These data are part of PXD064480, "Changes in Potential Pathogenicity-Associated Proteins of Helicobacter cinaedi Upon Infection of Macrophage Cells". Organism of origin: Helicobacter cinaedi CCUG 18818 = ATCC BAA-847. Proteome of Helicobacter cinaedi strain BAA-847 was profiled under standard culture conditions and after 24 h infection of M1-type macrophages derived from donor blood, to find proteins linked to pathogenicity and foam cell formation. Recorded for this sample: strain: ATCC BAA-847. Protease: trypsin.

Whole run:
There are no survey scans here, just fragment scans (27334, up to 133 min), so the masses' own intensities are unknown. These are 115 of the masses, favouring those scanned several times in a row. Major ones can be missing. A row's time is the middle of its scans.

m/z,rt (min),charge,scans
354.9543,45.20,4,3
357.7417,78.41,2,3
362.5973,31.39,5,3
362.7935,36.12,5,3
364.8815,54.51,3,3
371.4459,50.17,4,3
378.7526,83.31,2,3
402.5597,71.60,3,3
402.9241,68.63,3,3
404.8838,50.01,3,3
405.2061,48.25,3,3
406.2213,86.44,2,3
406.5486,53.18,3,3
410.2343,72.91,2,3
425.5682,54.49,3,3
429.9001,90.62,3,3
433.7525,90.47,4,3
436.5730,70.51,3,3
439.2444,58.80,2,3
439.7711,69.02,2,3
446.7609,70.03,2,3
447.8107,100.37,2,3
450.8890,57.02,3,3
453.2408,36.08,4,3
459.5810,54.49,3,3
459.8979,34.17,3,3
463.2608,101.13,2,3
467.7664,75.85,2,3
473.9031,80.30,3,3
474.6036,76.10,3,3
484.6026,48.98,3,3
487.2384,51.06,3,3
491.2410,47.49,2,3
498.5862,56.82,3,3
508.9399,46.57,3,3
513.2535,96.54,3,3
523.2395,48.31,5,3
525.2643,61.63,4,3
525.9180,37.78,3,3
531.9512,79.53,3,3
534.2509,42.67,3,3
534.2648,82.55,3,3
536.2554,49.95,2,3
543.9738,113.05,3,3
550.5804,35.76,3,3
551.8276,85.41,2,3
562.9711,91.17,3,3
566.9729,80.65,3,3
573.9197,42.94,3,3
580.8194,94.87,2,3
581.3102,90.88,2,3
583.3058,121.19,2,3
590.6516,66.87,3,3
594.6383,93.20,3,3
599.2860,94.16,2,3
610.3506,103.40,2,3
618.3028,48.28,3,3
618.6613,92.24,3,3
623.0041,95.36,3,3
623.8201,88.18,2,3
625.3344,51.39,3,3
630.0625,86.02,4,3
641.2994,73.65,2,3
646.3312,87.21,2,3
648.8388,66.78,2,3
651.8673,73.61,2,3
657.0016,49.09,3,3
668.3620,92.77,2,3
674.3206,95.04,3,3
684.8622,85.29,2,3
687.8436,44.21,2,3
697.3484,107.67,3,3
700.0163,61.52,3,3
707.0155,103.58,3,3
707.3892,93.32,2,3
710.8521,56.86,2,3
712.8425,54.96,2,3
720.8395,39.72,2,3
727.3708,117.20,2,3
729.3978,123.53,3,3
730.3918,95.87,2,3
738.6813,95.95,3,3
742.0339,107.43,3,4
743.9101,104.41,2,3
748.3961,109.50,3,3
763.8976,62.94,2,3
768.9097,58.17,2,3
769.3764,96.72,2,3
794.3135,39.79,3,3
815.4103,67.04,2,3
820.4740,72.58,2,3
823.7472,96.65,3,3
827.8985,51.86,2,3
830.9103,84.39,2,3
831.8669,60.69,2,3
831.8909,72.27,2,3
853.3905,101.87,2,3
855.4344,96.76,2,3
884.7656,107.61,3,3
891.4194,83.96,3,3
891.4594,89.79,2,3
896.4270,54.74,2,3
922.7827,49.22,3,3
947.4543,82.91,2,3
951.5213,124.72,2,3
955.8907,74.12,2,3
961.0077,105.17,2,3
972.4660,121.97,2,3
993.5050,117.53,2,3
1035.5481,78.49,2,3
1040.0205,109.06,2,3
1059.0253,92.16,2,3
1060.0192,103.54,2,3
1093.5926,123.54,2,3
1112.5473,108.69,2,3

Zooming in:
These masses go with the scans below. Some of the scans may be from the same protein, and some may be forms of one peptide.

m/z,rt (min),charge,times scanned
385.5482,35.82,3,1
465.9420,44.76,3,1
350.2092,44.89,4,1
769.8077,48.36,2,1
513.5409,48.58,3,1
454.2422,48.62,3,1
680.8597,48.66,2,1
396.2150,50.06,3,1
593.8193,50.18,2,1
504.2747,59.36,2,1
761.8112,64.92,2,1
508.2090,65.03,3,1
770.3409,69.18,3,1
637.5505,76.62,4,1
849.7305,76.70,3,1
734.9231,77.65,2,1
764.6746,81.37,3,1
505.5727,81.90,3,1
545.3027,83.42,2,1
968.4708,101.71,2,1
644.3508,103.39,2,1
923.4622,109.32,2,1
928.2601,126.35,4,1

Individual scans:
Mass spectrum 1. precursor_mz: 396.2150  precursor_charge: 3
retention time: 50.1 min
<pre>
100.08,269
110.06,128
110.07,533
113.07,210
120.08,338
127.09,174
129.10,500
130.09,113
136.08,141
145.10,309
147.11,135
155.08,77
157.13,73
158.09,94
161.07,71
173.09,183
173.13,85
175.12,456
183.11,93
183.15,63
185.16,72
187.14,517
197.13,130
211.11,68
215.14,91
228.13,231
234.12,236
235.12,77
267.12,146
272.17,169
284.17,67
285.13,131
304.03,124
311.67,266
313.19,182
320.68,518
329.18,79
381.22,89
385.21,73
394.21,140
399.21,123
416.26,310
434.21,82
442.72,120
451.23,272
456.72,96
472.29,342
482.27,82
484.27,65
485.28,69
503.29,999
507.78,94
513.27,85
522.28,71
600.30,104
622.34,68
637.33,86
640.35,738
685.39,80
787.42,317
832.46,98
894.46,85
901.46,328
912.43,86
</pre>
Hits: {"ATINFHSGAIR": 0.99}
Peak identities: immonium H at 110.07 | immonium F at 120.08 | a2 at 145.10 | b2-H2O at 155.08 | y1-NH3 at 158.09 | b2 at 173.09 | y1 at 175.12 | internal-TI-CO at 187.14 | internal-TI-H2O at 197.13 | internal-TI at 215.14 | internal-IN at 228.13 | internal-FH at 285.13 | y6-H2O++ at 311.67 | y6++ at 320.68 | internal-TIN at 329.18 | y7-H2O++ at 385.21 | y7++ at 394.21 | y4 at 416.26 | y8-NH3++ at 442.72 | y8++ at 451.23 | y5-H2O at 485.28 | y5 at 503.29 | y9++ at 507.78 | y6-H2O at 622.34 | y6 at 640.35 | y7 at 787.42 | y8 at 901.46

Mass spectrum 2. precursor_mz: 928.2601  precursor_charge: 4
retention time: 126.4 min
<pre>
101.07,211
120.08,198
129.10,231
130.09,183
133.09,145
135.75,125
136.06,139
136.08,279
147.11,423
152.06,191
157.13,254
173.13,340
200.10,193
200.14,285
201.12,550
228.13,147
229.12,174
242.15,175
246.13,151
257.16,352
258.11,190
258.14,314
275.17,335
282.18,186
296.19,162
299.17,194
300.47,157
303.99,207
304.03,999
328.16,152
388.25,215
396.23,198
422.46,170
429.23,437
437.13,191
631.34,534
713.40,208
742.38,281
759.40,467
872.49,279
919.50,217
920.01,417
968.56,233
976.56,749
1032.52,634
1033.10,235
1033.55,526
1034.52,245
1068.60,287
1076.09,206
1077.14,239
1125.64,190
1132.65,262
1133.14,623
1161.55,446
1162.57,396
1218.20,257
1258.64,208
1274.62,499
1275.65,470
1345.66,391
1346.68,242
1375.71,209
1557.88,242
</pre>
Hits: {"ISIDLGNSPHIKPLAPIANIAQVALEC(cam)LQENIQK picked at isotope +2": 0.90, "ISIDLGNSPHIKPLAPIANIAQ(deam)VALEC(cam)LQENIQK picked at isotope +1": 0.05}
The 1 Da shift has two readings: isotope or deamidation.
Peak identities, taking the likeliest candidate: immonium Q at 101.07 | y1-H2O at 129.10 | y1-NH3 at 130.09 | y1 at 147.11 | a2 at 173.13 | internal-AQ at 200.10 | internal-NI-CO at 200.14 | b2 at 201.12 | internal-NI at 228.13 | internal-ID at 229.12 | internal-LQ at 242.15 | y2-H2O at 257.16 | internal-QE at 258.11 | y2-NH3 at 258.14 | y2 at 275.17 | internal-PLA at 282.18 | b3-H2O at 296.19 | internal-IAN at 299.17 | y3 at 388.25 | internal-PIAN at 396.23 | b4 at 429.23 | y5 at 631.34 | y6-NH3 at 742.38 | y6 at 759.40 | y7 at 872.49 | b19++ at 976.56 | y8 at 1032.52 | b20++ at 1033.10 | b10 at 1034.52 | b21++ at 1068.60 | b22++ at 1132.65 | y9 at 1161.55 | y10 at 1274.62 | y11 at 1345.66

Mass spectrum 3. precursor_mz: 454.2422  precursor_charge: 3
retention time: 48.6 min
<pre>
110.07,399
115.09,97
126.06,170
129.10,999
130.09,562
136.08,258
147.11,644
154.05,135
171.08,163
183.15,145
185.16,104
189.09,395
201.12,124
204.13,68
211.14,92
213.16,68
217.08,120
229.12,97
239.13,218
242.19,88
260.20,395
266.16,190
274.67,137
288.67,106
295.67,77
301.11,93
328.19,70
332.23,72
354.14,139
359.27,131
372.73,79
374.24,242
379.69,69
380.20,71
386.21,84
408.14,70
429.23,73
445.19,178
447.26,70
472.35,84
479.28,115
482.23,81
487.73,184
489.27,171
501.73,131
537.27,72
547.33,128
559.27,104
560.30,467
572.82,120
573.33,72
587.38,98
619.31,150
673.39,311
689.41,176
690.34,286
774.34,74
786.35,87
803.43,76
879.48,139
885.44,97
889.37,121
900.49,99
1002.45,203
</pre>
Hits: {"SEHKYEDLVLK": 0.99}
Peak identities: immonium H at 110.07 | y1-H2O at 129.10 | y1-NH3 at 130.09 | immonium Y at 136.08 | y1 at 147.11 | a2 at 189.09 | b2 at 217.08 | y2-H2O at 242.19 | y2 at 260.20 | internal-DLV at 328.19 | b3 at 354.14 | y3 at 359.27 | internal-YED at 408.14 | b7++ at 445.19 | y4 at 472.35 | b4 at 482.23 | b8++ at 501.73 | y9++ at 572.82 | y5 at 587.38 | b6 at 774.34 | y7 at 879.48 | b7 at 889.37 | b8 at 1002.45
Further peaks fit a co-eluting peptide: KHNVPLIADGGIK (3+, m/z 454.60): b2 at 266.16 | y4 at 374.24 | b3 at 380.20 | y5 at 489.27 | y6 at 560.30 | y7 at 673.39 | b6 at 689.41

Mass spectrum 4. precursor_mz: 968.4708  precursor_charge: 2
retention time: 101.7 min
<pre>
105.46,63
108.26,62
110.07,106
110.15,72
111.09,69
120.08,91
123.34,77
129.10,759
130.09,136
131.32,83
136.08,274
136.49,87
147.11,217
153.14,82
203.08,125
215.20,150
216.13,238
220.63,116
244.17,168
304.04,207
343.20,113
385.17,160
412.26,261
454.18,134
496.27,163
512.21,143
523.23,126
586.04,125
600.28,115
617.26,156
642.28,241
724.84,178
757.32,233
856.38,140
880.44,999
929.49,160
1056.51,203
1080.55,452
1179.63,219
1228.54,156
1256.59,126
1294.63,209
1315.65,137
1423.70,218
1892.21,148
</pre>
Hits: {"(pyro)-QWSKEDVSLPSAESYVK": 0.90}
Peak identities: y1-H2O at 129.10 | y1-NH3 at 130.09 | immonium Y at 136.08 | y1 at 147.11 | internal-SK at 216.13 | internal-PSAE at 385.17 | y4 at 496.27 | b5 at 642.28 | b6 at 757.32 | b7 at 856.38 | y8 at 880.44 | b9 at 1056.51 | y10 at 1080.55 | y11 at 1179.63 | y12 at 1294.63 | y13 at 1423.70

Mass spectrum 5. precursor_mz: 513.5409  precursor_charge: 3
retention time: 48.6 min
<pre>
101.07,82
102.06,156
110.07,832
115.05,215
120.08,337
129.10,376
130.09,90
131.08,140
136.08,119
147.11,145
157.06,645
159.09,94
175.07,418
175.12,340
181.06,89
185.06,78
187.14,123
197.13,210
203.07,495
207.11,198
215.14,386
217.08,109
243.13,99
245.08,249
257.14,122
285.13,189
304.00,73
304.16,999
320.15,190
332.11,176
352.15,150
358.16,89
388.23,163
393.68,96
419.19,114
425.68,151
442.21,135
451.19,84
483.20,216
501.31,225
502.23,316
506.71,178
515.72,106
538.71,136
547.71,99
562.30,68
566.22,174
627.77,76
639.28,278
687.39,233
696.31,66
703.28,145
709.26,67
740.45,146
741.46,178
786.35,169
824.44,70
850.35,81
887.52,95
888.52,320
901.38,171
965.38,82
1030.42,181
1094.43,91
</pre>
Hits: {"SDEIEDFHM(ox)DER": 0.99}
Peak identities: immonium E at 102.06 | immonium H at 110.07 | immonium F at 120.08 | a2 at 175.07 | y1 at 175.12 | b2-H2O at 185.06 | b2 at 203.07 | internal-EI-CO at 215.14 | internal-DE-CO at 217.08 | internal-EI at 243.13 | internal-DE at 245.08 | internal-FH-CO at 257.14 | internal-FH at 285.13 | y2 at 304.16 | y5-CH4SO++ at 320.15 | b3 at 332.11 | y5++ at 352.15 | internal-DEI at 358.16 | y6-CH4SO++ at 393.68 | y3 at 419.19 | y6++ at 425.68 | y7-CH4SO++ at 451.19 | y7++ at 483.20 | y4-CH4SO at 502.23 | y8-CH4SO++ at 515.72 | y8-H2O++ at 538.71 | y8++ at 547.71 | y4 at 566.22 | y5-CH4SO at 639.28 | y5 at 703.28 | y6-CH4SO at 786.35 | y6 at 850.35 | y7-CH4SO at 901.38 | y7 at 965.38 | y8-CH4SO at 1030.42 | y8 at 1094.43

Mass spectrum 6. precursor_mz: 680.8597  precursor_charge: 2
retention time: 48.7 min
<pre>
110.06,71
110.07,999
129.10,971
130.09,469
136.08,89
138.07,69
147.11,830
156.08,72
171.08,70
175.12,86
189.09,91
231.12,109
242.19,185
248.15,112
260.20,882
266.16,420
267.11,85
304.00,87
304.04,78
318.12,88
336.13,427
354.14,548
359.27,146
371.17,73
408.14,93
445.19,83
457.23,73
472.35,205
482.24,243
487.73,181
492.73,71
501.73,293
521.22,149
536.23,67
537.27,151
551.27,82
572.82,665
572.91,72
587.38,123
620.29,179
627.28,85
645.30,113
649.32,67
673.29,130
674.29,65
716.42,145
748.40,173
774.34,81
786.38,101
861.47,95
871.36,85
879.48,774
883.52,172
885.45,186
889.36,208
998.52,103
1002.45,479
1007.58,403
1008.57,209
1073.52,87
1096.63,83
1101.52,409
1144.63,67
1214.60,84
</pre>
Same neutral mass as scan 3, at another charge and at about the same time. Shared peaks include that scan's b8++, y1, y2, y3, y4, y5, y7 and y9++.
Hits: {"SEHKYEDLVLK": 0.99}
Peak identities: immonium H at 110.07 | y1-H2O at 129.10 | y1-NH3 at 130.09 | immonium Y at 136.08 | y1 at 147.11 | a2 at 189.09 | y2-H2O at 242.19 | y2 at 260.20 | internal-HK at 266.16 | internal-EH at 267.11 | b3-H2O at 336.13 | b3 at 354.14 | y3 at 359.27 | internal-YED at 408.14 | b7++ at 445.19 | internal-EDLV at 457.23 | y4 at 472.35 | b4 at 482.24 | b8-H2O++ at 492.73 | b8++ at 501.73 | internal-YEDL at 521.22 | internal-KYED at 536.23 | b9++ at 551.27 | y9++ at 572.82 | y5 at 587.38 | b5 at 645.30 | y6 at 716.42 | b6 at 774.34 | y7-H2O at 861.47 | b7-H2O at 871.36 | y7 at 879.48 | b7 at 889.36 | b8 at 1002.45 | y8 at 1007.58 | b9 at 1101.52 | y9 at 1144.63 | b10 at 1214.60

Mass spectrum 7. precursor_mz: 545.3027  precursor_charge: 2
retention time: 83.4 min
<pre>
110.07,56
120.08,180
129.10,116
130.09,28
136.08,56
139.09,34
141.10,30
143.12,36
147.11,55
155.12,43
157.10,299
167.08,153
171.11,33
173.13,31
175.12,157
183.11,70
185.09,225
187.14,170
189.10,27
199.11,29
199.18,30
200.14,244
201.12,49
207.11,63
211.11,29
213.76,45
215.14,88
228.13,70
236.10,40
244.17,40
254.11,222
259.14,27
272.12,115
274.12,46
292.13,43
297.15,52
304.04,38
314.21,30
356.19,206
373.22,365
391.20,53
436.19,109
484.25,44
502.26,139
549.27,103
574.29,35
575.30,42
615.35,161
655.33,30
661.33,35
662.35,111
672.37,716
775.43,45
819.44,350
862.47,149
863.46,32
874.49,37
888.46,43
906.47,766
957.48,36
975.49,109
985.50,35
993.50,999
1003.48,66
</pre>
Hits: {"NLSIILC(cam)EK": 0.90}
Peak identities: y1-H2O at 129.10 | y1-NH3 at 130.09 | y1 at 147.11 | a2 at 200.14 | b2-NH3 at 211.11 | b2 at 228.13 | b3-H2O at 297.15 | y3 at 436.19 | y4 at 549.27 | y5 at 662.35 | y6 at 775.43 | y7 at 862.47

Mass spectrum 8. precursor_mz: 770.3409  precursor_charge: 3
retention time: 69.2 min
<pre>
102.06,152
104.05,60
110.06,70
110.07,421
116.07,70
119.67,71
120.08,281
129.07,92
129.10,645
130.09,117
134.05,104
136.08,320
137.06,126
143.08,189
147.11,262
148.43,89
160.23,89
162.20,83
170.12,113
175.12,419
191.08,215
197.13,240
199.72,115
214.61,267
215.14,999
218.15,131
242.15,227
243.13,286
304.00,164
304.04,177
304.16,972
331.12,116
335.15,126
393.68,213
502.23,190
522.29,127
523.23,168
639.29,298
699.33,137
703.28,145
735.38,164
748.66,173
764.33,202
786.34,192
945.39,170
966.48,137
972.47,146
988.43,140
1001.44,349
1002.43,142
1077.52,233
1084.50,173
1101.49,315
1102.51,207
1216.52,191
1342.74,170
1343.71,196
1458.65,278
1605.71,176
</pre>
Hits: {"EILEERSDEIEDFHM(ox)DER picked at isotope +1": 0.65}
Peak identities: a1 at 102.06 | immonium M at 104.05 | immonium H at 110.07 | immonium F at 120.08 | y1 at 175.12 | a2 at 215.14 | b2 at 243.13 | y2 at 304.16 | y5-CH4SO at 639.29 | y5 at 703.28 | p-NH3+++ at 764.33 | b8 at 972.47 | b9-NH3 at 1084.50 | b9 at 1101.49 | b12 at 1458.65 | b13 at 1605.71

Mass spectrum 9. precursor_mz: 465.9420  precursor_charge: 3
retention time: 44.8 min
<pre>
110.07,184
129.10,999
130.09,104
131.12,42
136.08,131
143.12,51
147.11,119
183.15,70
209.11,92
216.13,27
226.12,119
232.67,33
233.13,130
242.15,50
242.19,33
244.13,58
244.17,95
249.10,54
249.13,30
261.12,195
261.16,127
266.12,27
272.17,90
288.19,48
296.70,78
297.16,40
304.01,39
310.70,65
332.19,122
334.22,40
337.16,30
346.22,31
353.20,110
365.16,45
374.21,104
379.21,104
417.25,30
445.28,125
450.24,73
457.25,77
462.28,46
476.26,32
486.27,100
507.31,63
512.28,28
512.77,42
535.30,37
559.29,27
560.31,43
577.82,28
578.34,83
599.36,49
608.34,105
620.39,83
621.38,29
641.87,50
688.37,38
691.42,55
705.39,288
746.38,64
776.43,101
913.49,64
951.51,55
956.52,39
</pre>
Hits: {"LKLQHAPYIANK": 0.99}
Peak identities: immonium H at 110.07 | y1-H2O at 129.10 | y1-NH3 at 130.09 | immonium Y at 136.08 | y1 at 147.11 | b2 at 242.19 | y2-NH3 at 244.13 | y2 at 261.16 | b5++ at 310.70 | internal-QHA at 337.16 | b6++ at 346.22 | y6++ at 353.20 | internal-PYI at 374.21 | internal-LQHA at 450.24 | y8++ at 457.25 | internal-KLQH at 507.31 | y9-NH3++ at 512.77 | y10++ at 577.82 | y5 at 608.34 | b5 at 620.39 | y11++ at 641.87 | y6-NH3 at 688.37 | b6 at 691.42 | y6 at 705.39 | y7 at 776.43 | y8 at 913.49

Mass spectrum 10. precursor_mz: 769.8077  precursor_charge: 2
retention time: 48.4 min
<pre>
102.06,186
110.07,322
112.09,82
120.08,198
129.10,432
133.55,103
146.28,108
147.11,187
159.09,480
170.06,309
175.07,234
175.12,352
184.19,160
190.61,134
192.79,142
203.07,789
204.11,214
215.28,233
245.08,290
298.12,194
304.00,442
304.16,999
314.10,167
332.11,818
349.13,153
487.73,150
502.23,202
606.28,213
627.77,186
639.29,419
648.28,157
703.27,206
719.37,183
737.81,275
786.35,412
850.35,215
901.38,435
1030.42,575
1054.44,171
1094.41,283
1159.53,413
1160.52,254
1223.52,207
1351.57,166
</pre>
The same neutral mass as scan 5, at another charge and at about the same time. Recurring here: scan 5's b2, b3, y1, y2, y5, y6 and y8.
Hits: {"SDEIEDFHM(ox)DER": 0.99}
Peak identities: immonium E at 102.06 | immonium H at 110.07 | immonium F at 120.08 | a2 at 175.07 | y1 at 175.12 | b2 at 203.07 | y2 at 304.16 | b3-H2O at 314.10 | b3 at 332.11 | y4-CH4SO at 502.23 | y5 at 703.27 | p-CH4SO++ at 737.81 | y6-CH4SO at 786.35 | y6 at 850.35 | y7-CH4SO at 901.38 | y8-CH4SO at 1030.42 | y8 at 1094.41

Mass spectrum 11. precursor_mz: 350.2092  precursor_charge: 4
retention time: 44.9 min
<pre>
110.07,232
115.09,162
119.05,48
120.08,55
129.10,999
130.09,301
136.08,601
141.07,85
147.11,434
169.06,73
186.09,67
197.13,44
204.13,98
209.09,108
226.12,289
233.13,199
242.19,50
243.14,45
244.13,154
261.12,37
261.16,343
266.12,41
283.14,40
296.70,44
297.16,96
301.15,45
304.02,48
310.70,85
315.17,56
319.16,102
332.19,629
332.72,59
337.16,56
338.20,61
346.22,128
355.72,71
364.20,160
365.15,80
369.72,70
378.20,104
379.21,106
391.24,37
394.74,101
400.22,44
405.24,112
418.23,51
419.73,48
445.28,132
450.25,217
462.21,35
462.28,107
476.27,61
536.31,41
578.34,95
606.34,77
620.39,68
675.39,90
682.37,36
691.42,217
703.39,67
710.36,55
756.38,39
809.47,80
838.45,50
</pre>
Hits: {"LKLQHAPYIANK picked at isotope +2": 0.99}
Peak identities: immonium H at 110.07 | y1-H2O at 129.10 | y1-NH3 at 130.09 | immonium Y at 136.08 | y1 at 147.11 | internal-AN at 186.09 | internal-PY-CO at 233.13 | b2 at 242.19 | y2-H2O at 243.14 | y2-NH3 at 244.13 | internal-PY at 261.12 | y2 at 261.16 | internal-QH at 266.12 | b5++ at 310.70 | y3-NH3 at 315.17 | y3 at 332.19 | internal-QHA at 337.16 | b6++ at 346.22 | internal-LQH at 379.21 | b7++ at 394.74 | y4 at 445.28 | internal-LQHA at 450.25 | b8++ at 476.27 | b5 at 620.39 | b6 at 691.42

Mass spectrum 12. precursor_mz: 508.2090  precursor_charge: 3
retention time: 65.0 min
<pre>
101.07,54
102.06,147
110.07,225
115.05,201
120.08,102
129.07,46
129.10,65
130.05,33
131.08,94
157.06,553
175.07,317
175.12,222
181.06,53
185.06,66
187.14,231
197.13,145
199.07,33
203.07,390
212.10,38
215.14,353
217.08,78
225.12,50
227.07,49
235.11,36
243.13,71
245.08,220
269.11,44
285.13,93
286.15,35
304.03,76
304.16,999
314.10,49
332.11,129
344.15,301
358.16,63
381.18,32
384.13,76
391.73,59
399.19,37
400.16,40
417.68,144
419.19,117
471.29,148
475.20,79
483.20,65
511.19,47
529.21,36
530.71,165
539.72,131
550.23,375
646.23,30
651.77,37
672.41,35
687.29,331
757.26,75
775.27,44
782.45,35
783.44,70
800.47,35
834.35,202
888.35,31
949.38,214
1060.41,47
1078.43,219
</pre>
Relative to scan 10, the neutral mass is about 16.00 Da lighter. Shared peaks include that scan's b2, b3, y1 and y2. Moved by the same mass: that scan's y5 to 687.29, y6 to 834.35, y8 to 1078.43.
Hits: {"SDEIEDFHMDER": 0.99}
Peak identities: immonium E at 102.06 | immonium H at 110.07 | immonium F at 120.08 | a2 at 175.07 | y1 at 175.12 | b2-H2O at 185.06 | b2 at 203.07 | internal-EI-CO at 215.14 | internal-DE-CO at 217.08 | internal-EI-H2O at 225.12 | internal-DE-H2O at 227.07 | internal-EI at 243.13 | internal-DE at 245.08 | internal-HM at 269.11 | internal-FH at 285.13 | y2-H2O at 286.15 | y2 at 304.16 | b3-H2O at 314.10 | b3 at 332.11 | y5++ at 344.15 | internal-DEI at 358.16 | internal-HMD at 384.13 | internal-DFH at 400.16 | y6++ at 417.68 | y3 at 419.19 | y7++ at 475.20 | internal-EDFH at 529.21 | y8-H2O++ at 530.71 | y8++ at 539.72 | y4 at 550.23 | y10-H2O++ at 651.77 | y5 at 687.29 | y6 at 834.35 | y7 at 949.38 | y8-H2O at 1060.41 | y8 at 1078.43

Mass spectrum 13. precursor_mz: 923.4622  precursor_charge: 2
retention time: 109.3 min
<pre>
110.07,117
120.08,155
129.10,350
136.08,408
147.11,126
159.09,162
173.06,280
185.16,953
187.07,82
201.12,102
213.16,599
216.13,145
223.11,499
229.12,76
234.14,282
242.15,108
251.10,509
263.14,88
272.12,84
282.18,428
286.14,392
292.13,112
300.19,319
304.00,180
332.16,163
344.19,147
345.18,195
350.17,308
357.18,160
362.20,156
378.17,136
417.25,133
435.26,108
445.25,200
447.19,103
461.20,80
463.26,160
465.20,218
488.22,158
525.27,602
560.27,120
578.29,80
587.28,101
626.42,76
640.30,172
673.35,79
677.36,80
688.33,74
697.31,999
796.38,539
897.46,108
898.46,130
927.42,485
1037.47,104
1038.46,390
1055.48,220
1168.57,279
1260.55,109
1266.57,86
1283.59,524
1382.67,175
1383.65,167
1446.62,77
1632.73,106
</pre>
Hits: {"LVSYVDLQMVGDYQSK picked at isotope +1": 0.99}
Peak identities: y1-H2O at 129.10 | immonium Y at 136.08 | y1 at 147.11 | internal-GD at 173.06 | a2 at 185.16 | b2 at 213.16 | y2-H2O at 216.13 | internal-SY-CO at 223.11 | y2 at 234.14 | internal-LQ at 242.15 | internal-SY at 251.10 | internal-YV at 263.14 | internal-VGD at 272.12 | b3-H2O at 282.18 | internal-YQ at 292.13 | b3 at 300.19 | internal-VSY-H2O at 332.16 | y3-H2O at 344.19 | y3-NH3 at 345.18 | internal-VSY at 350.17 | internal-DLQ at 357.18 | y3 at 362.20 | internal-YVD at 378.17 | a4 at 435.26 | b4-H2O at 445.25 | b4 at 463.26 | internal-SYVD at 465.20 | internal-DLQM at 488.22 | y4 at 525.27 | y5 at 640.30 | b6 at 677.36 | y6 at 697.31 | y7 at 796.38 | y8 at 927.42 | y9-H2O at 1037.47 | y9-NH3 at 1038.46 | y9 at 1055.48 | y10 at 1168.57 | y11-NH3 at 1266.57 | y11 at 1283.59 | y12 at 1382.67

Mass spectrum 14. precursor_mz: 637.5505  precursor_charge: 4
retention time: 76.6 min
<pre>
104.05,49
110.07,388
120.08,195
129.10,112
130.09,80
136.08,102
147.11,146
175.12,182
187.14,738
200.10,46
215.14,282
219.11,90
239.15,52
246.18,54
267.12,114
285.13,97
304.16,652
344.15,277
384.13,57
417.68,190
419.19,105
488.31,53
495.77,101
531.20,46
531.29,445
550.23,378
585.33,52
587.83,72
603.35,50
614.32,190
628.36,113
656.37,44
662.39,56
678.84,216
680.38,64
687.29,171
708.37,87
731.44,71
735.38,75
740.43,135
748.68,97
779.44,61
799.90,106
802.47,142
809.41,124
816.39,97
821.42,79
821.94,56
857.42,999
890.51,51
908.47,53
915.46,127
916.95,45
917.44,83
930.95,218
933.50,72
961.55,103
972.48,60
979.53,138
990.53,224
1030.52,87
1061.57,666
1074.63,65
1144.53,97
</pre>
Relative to scan 12, this peptide measures about 1024.57 Da heavier. The peaks in common include that scan's y1, y2, y3, y4, y5, y5++ and y6++.
Hits: {"VREILEERSDEIEDFHMDER": 0.99}
Peak identities: immonium M at 104.05 | immonium H at 110.07 | b2-NH3++ at 120.08 | y1 at 175.12 | b2-NH3 at 239.15 | internal-FH at 285.13 | y2 at 304.16 | y5++ at 344.15 | internal-HMD at 384.13 | y6++ at 417.68 | y3 at 419.19 | y8-NH3++ at 531.20 | y4 at 550.23 | b10++ at 614.32 | b11++ at 678.84 | y5 at 687.29 | b12++ at 735.38 | b6 at 740.43 | b18+++ at 748.68 | b13++ at 799.90 | b14++ at 857.42 | b15++ at 930.95
Further peaks fit a co-eluting peptide: MDGYTFASEVR (2+, m/z 638.29): y6 at 708.37 | y7 at 809.41 | y8 at 972.48 | y10 at 1144.53

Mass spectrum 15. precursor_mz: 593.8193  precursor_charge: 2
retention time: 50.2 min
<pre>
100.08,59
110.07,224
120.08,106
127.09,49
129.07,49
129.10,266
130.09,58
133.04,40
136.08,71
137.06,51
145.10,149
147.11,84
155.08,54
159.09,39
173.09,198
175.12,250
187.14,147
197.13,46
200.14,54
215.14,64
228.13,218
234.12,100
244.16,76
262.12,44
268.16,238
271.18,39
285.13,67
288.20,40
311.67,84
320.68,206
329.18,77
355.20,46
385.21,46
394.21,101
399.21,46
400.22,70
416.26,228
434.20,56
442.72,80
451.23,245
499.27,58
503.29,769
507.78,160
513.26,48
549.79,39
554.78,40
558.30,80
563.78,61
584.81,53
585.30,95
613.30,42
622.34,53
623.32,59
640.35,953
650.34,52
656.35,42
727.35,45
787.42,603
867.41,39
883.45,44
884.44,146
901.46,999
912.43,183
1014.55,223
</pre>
The same neutral mass as scan 1, at another charge and at about the same time. Shared peaks include that scan's y5, y6, y6++, y7, y7++, y8, y8++ and y9++.
Hits: {"ATINFHSGAIR": 0.99}
Peak identities: immonium H at 110.07 | immonium F at 120.08 | internal-GA at 129.07 | a2 at 145.10 | b2-H2O at 155.08 | b2 at 173.09 | y1 at 175.12 | internal-TI-CO at 187.14 | internal-TI-H2O at 197.13 | internal-IN-CO at 200.14 | internal-TI at 215.14 | internal-IN at 228.13 | internal-NF-CO at 234.12 | internal-NF at 262.12 | b3-H2O at 268.16 | y2-NH3 at 271.18 | internal-FH at 285.13 | y2 at 288.20 | y6-H2O++ at 311.67 | y6++ at 320.68 | internal-TIN at 329.18 | y7-H2O++ at 385.21 | y7++ at 394.21 | b4 at 400.22 | y4 at 416.26 | y8-NH3++ at 442.72 | y8++ at 451.23 | y9-NH3++ at 499.27 | y5 at 503.29 | y9++ at 507.78 | y10-NH3++ at 549.79 | y10++ at 558.30 | p-H2O++ at 584.81 | p-NH3++ at 585.30 | y6-H2O at 622.34 | y6-NH3 at 623.32 | y6 at 640.35 | y7 at 787.42 | y8-H2O at 883.45 | y8-NH3 at 884.44 | y8 at 901.46 | y9 at 1014.55

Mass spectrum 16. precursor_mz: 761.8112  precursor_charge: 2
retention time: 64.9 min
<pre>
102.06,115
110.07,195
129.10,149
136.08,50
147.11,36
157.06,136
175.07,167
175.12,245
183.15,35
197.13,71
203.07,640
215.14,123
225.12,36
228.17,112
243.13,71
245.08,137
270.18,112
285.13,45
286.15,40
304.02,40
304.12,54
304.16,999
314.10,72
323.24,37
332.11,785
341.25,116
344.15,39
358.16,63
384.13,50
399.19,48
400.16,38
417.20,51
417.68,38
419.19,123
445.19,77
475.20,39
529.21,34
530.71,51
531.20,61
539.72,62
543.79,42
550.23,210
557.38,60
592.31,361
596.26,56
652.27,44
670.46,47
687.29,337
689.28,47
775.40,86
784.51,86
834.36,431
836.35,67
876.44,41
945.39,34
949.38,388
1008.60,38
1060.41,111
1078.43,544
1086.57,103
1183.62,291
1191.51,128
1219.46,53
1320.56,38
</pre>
The same neutral mass as scan 12, at another charge and at about the same time. Shared peaks include scan 12's y4, y5, y6, y6++, y7, y7++, y8 and y8++.
Hits: {"SDEIEDFHMDER": 0.99}
Peak identities: immonium E at 102.06 | immonium H at 110.07 | a2 at 175.07 | y1 at 175.12 | b2 at 203.07 | internal-EI-CO at 215.14 | internal-EI-H2O at 225.12 | internal-EI at 243.13 | internal-DE at 245.08 | internal-FH at 285.13 | y2-H2O at 286.15 | a3 at 304.12 | y2 at 304.16 | b3-H2O at 314.10 | b3 at 332.11 | internal-DEI at 358.16 | internal-HMD at 384.13 | internal-DFH at 400.16 | a4 at 417.20 | y6++ at 417.68 | y3 at 419.19 | b4 at 445.19 | y7++ at 475.20 | y8-H2O++ at 530.71 | y8-NH3++ at 531.20 | y8++ at 539.72 | y4 at 550.23 | y9++ at 596.26 | y10-NH3++ at 652.27 | y5 at 687.29 | y6 at 834.36 | y7 at 949.38 | y8-H2O at 1060.41 | y8 at 1078.43 | y9 at 1191.51 | b10 at 1219.46 | y10 at 1320.56

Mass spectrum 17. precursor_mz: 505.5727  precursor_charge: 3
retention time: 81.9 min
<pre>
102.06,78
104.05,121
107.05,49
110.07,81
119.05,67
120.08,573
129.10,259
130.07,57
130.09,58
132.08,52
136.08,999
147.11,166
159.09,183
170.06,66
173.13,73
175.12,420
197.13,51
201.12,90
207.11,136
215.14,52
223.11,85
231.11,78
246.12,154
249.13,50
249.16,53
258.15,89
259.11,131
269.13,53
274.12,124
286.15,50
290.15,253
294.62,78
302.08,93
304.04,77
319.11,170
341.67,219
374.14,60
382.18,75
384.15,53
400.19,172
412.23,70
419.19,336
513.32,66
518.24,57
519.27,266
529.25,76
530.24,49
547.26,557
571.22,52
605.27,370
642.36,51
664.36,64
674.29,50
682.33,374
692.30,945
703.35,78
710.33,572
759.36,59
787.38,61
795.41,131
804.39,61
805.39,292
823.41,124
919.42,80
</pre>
Hits: {"ERNFYLSWEDR": 0.99}
Peak identities: a1 at 102.06 | immonium F at 120.08 | immonium Y at 136.08 | immonium W at 159.09 | internal-LS-CO at 173.13 | y1 at 175.12 | internal-LS at 201.12 | internal-SW-CO at 246.12 | b2-NH3 at 269.13 | internal-SW at 274.12 | b2 at 286.15 | y2 at 290.15 | y4-NH3++ at 294.62 | b3-H2O at 382.18 | b3 at 400.19 | y3 at 419.19 | a4 at 519.27 | b4-H2O at 529.25 | b4-NH3 at 530.24 | b4 at 547.26 | y4 at 605.27 | y5-H2O at 674.29 | a5 at 682.33 | y5 at 692.30 | b5 at 710.33 | y6-H2O at 787.38 | a6 at 795.41 | y6 at 805.39 | b6 at 823.41

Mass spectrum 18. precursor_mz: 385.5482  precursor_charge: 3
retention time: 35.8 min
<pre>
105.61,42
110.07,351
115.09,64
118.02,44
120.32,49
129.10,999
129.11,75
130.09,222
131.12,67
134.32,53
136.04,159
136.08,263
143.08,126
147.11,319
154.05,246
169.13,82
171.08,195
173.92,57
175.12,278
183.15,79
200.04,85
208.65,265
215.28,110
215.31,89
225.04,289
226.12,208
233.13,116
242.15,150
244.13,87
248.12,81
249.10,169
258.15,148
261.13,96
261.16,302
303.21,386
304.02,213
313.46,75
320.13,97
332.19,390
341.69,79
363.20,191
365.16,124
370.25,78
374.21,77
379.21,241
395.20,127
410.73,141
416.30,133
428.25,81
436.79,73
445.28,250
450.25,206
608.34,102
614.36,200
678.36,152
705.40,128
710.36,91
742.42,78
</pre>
Compared with scan 9, the neutral mass is about 241.18 Da lighter. Shared peaks include that scan's y1, y2, y5 and y6. Moved by the same mass: scan 9's b5 to 379.21 (b3 here), b6 to 450.25 (b4 here).
Hits: {"LQHAPYIANK": 0.99}
Peak identities: immonium H at 110.07 | y1-H2O at 129.10 | y1-NH3 at 130.09 | immonium Y at 136.08 | y1 at 147.11 | b2 at 242.15 | y2-NH3 at 244.13 | y2 at 261.16 | y3 at 332.19 | internal-PYI at 374.21 | b3 at 379.21 | y4-NH3 at 428.25 | y4 at 445.28 | b4 at 450.25 | y5 at 608.34 | y6 at 705.40 | b6 at 710.36

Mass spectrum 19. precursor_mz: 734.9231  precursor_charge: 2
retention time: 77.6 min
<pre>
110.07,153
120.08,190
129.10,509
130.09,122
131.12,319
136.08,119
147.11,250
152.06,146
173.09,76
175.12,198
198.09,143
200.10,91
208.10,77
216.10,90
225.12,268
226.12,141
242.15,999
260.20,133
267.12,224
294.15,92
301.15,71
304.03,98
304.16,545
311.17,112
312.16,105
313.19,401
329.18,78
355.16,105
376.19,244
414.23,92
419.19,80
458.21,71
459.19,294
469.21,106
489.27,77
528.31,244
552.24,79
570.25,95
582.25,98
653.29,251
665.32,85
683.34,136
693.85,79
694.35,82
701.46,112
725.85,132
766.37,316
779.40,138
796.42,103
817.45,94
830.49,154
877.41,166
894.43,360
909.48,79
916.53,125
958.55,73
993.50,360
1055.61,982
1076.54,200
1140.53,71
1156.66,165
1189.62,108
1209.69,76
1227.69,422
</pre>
Hits: {"IQATPQENTLLLK": 0.99}
Peak identities: y1-H2O at 129.10 | y1-NH3 at 130.09 | y1 at 147.11 | b2-NH3 at 225.12 | b2 at 242.15 | y2 at 260.20 | internal-QAT at 301.15 | internal-NTL-H2O at 311.17 | b3 at 313.19 | internal-NTL at 329.18 | internal-PQE at 355.16 | b4 at 414.23 | internal-PQEN at 469.21 | y9++ at 528.31 | internal-PQENT at 570.25 | internal-PQENTL at 683.34 | y7 at 830.49 | y8 at 958.55 | y9 at 1055.61 | y10 at 1156.66 | y11-H2O at 1209.69 | y11 at 1227.69

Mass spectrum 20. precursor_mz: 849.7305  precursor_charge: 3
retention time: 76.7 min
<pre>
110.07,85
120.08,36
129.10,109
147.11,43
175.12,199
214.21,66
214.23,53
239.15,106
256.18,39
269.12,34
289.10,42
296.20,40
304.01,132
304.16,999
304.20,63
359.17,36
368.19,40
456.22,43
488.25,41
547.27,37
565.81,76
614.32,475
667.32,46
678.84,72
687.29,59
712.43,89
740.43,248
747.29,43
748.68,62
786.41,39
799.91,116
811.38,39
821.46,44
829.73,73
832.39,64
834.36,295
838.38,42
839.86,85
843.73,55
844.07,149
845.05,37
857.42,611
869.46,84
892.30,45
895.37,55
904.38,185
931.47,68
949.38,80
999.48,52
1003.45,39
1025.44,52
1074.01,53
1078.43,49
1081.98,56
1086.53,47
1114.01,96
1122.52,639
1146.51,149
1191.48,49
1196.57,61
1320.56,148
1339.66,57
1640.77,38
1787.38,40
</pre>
The same neutral mass as scan 14, in a different charge state and at about the same time. Shared peaks include that scan's b6, b10++, b11++, b13++, b14++, y1, y2 and y5.
Hits: {"VREILEERSDEIEDFHMDER": 0.99}
Peak identities: immonium H at 110.07 | b2-NH3++ at 120.08 | y1 at 175.12 | b2-NH3 at 239.15 | b2 at 256.18 | y2 at 304.16 | b3-NH3 at 368.19 | b10++ at 614.32 | b11++ at 678.84 | y5 at 687.29 | b6 at 740.43 | b13++ at 799.91 | y6 at 834.36 | y13++ at 839.86 | p-H2O+++ at 843.73 | p-NH3+++ at 844.07 | b14++ at 857.42 | b7 at 869.46 | y14-H2O++ at 895.37 | y14++ at 904.38 | y7 at 949.38 | b16++ at 999.48 | y16++ at 1025.44 | y8 at 1078.43 | y17++ at 1081.98 | b18-NH3++ at 1114.01 | b18++ at 1122.52 | y18++ at 1146.51 | y10 at 1320.56 | b11-NH3 at 1339.66

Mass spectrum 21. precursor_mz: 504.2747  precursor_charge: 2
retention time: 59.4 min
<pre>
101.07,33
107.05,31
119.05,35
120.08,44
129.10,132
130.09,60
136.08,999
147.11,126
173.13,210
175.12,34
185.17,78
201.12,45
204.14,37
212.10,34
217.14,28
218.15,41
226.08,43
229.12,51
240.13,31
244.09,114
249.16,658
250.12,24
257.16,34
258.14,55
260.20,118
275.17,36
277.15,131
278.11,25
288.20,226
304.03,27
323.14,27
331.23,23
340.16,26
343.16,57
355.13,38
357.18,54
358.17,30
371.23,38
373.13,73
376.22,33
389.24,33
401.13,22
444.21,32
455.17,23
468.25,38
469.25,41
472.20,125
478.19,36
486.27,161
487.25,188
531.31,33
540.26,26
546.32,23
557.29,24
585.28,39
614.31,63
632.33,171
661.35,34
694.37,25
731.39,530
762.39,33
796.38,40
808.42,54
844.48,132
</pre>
Hits: {"YLVENELK": 0.99}
Peak identities: y1-H2O at 129.10 | y1-NH3 at 130.09 | immonium Y at 136.08 | y1 at 147.11 | internal-VE-CO at 201.12 | internal-EN-H2O at 226.08 | internal-VE at 229.12 | internal-EN at 244.09 | a2 at 249.16 | y2 at 260.20 | b2 at 277.15 | internal-VEN at 343.16 | internal-ENE-H2O at 355.13 | internal-NEL at 357.18 | y3-H2O at 371.23 | internal-ENE at 373.13 | b3 at 376.22 | y3 at 389.24 | internal-VENE at 472.20 | b4-H2O at 487.25 | y5-H2O at 614.31 | y5 at 632.33 | y6 at 731.39 | y7 at 844.48

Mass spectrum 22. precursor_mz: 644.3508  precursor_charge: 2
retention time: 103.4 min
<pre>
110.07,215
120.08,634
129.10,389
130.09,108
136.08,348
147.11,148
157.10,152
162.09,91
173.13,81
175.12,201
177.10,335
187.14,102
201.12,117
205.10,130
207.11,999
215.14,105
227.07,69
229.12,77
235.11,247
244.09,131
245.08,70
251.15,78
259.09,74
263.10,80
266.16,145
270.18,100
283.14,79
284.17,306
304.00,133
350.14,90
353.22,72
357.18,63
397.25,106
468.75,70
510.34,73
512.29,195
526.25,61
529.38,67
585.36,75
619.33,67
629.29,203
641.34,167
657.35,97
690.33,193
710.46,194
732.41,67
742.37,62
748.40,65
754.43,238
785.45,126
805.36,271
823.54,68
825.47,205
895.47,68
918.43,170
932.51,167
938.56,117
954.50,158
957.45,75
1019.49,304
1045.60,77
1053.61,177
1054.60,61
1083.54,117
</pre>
Hits: {"SFDDLSLLIHK": 0.99}
Peak identities: immonium H at 110.07 | immonium F at 120.08 | y1-H2O at 129.10 | y1-NH3 at 130.09 | y1 at 147.11 | a2 at 207.11 | b2 at 235.11 | y2-H2O at 266.16 | y2 at 284.17 | b3 at 350.14 | y3 at 397.25 | y4 at 510.34 | y6 at 710.46 | y7 at 823.54 | y8 at 938.56 | y9 at 1053.61

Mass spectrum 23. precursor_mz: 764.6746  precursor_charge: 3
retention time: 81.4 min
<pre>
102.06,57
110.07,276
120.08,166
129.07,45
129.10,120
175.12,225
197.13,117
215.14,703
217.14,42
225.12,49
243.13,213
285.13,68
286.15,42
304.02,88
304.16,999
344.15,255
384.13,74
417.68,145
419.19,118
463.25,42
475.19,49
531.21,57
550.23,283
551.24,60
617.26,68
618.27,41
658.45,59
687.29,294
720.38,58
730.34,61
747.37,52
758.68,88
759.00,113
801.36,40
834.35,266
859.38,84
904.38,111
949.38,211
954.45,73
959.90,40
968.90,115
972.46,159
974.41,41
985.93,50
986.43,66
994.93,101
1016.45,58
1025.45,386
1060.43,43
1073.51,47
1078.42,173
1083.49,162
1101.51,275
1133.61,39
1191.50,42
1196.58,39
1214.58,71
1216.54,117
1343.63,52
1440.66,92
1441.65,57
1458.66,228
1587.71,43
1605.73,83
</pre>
Against scan 20, the neutral mass is about 255.17 Da lighter. The peaks in common include scan 20's y1, y2, y5, y6, y7, y8, y14++ and y16++. Moved by the same mass, divided by the ion's charge: that scan's b18++ to 994.93 (b16++ here).
Hits: {"EILEERSDEIEDFHMDER": 0.99}
Peak identities: a1 at 102.06 | immonium H at 110.07 | immonium F at 120.08 | y1 at 175.12 | a2 at 215.14 | b2-H2O at 225.12 | b2 at 243.13 | internal-FH at 285.13 | y2-H2O at 286.15 | y2 at 304.16 | y5++ at 344.15 | internal-HMD at 384.13 | y6++ at 417.68 | y3 at 419.19 | y7++ at 475.19 | y8-NH3++ at 531.21 | y4 at 550.23 | y5 at 687.29 | p-H2O+++ at 758.68 | p-NH3+++ at 759.00 | y6 at 834.35 | y14++ at 904.38 | y7 at 949.38 | b8-H2O at 954.45 | y15-H2O++ at 959.90 | y15++ at 968.90 | b8 at 972.46 | b16-H2O++ at 985.93 | b16-H2O++ iso1 at 986.43 | b16++ at 994.93 | y16-H2O++ at 1016.45 | y16++ at 1025.45 | a9 at 1073.51 | y8 at 1078.42 | b9-H2O at 1083.49 | b9 at 1101.51 | y9 at 1191.50 | b10-H2O at 1196.58 | b10 at 1214.58 | b11 at 1343.63 | b12 at 1458.66 | b13-H2O at 1587.71 | b13 at 1605.73

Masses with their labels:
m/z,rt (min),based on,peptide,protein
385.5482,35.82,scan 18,LQHAPYIANK,Competence/damage-inducible domain-containing protein (A0AAI8MP95)
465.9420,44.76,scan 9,LKLQHAPYIANK,Competence/damage-inducible domain-containing protein (A0AAI8MP95)
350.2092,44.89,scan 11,LKLQHAPYIANK picked at isotope +2,Competence/damage-inducible domain-containing protein (A0AAI8MP95)
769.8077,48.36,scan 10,SDEIEDFHM(ox)DER,Competence/damage-inducible domain-containing protein (A0AAI8MP95)
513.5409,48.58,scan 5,SDEIEDFHM(ox)DER,Competence/damage-inducible domain-containing protein (A0AAI8MP95)
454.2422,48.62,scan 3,SEHKYEDLVLK,Transglycosylase SLT domain protein (A0ABN0BBP0)
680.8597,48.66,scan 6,SEHKYEDLVLK,Transglycosylase SLT domain protein (A0ABN0BBP0)
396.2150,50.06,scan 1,ATINFHSGAIR,Transglycosylase SLT domain protein (A0ABN0BBP0)
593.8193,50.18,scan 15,ATINFHSGAIR,Transglycosylase SLT domain protein (A0ABN0BBP0)
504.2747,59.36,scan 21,YLVENELK,Transglycosylase SLT domain protein (A0ABN0BBP0)
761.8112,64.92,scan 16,SDEIEDFHMDER,Competence/damage-inducible domain-containing protein (A0AAI8MP95)
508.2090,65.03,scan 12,SDEIEDFHMDER,Competence/damage-inducible domain-containing protein (A0AAI8MP95)
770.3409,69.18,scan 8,EILEERSDEIEDFHM(ox)DER picked at isotope +1 (uncertain),"Competence/damage-inducible domain-containing protein (A0AAI8MP95), if the peptide is right"
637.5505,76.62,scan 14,VREILEERSDEIEDFHMDER,Competence/damage-inducible domain-containing protein (A0AAI8MP95)
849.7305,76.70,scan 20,VREILEERSDEIEDFHMDER,Competence/damage-inducible domain-containing protein (A0AAI8MP95)
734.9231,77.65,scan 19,IQATPQENTLLLK,Integral membrane bound transporter domain-containing protein (A0AAI8MP76)
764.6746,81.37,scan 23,EILEERSDEIEDFHMDER,Competence/damage-inducible domain-containing protein (A0AAI8MP95)
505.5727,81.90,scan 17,ERNFYLSWEDR,Competence/damage-inducible domain-containing protein (A0AAI8MP95)
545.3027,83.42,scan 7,NLSIILC(cam)EK,Integral membrane bound transporter domain-containing protein (A0AAI8MP76)
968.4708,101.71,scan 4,(pyro)-QWSKEDVSLPSAESYVK,Transglycosylase SLT domain protein (A0ABN0BBP0)
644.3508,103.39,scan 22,SFDDLSLLIHK,Integral membrane bound transporter domain-containing protein (A0AAI8MP76)
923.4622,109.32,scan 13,LVSYVDLQMVGDYQSK picked at isotope +1,Transglycosylase SLT domain protein (A0ABN0BBP0)
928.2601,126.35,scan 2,ISIDLGNSPHIKPLAPIANIAQVALEC(cam)LQENIQK picked at isotope +2,Competence/damage-inducible domain-containing protein (A0AAI8MP95)

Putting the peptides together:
- Scans 1, 3, 4, 6, 13, 15 and 21: 5 peptides of Transglycosylase SLT domain protein (HCCG_01375, A0ABN0BBP0). These scans cover residues 89-105, 114-124, 194-201 and 210-236 of its 399 residues.
- Scans 2, 5, 9, 10, 11, 12, 14, 16, 17, 18, 20 and 23: 7 peptides of Competence/damage-inducible domain-containing protein (HCBAA847_2010, A0AAI8MP95). These scans cover residues 3-48, 56-75 and 88-98 of its 183 residues. Scan 8 may belong here too.
- Scans 7, 19 and 22: 3 peptides of Integral membrane bound transporter domain-containing protein (HCBAA847_1294, A0AAI8MP76). These scans cover residues 540-550 and 578-599 of its 662 residues.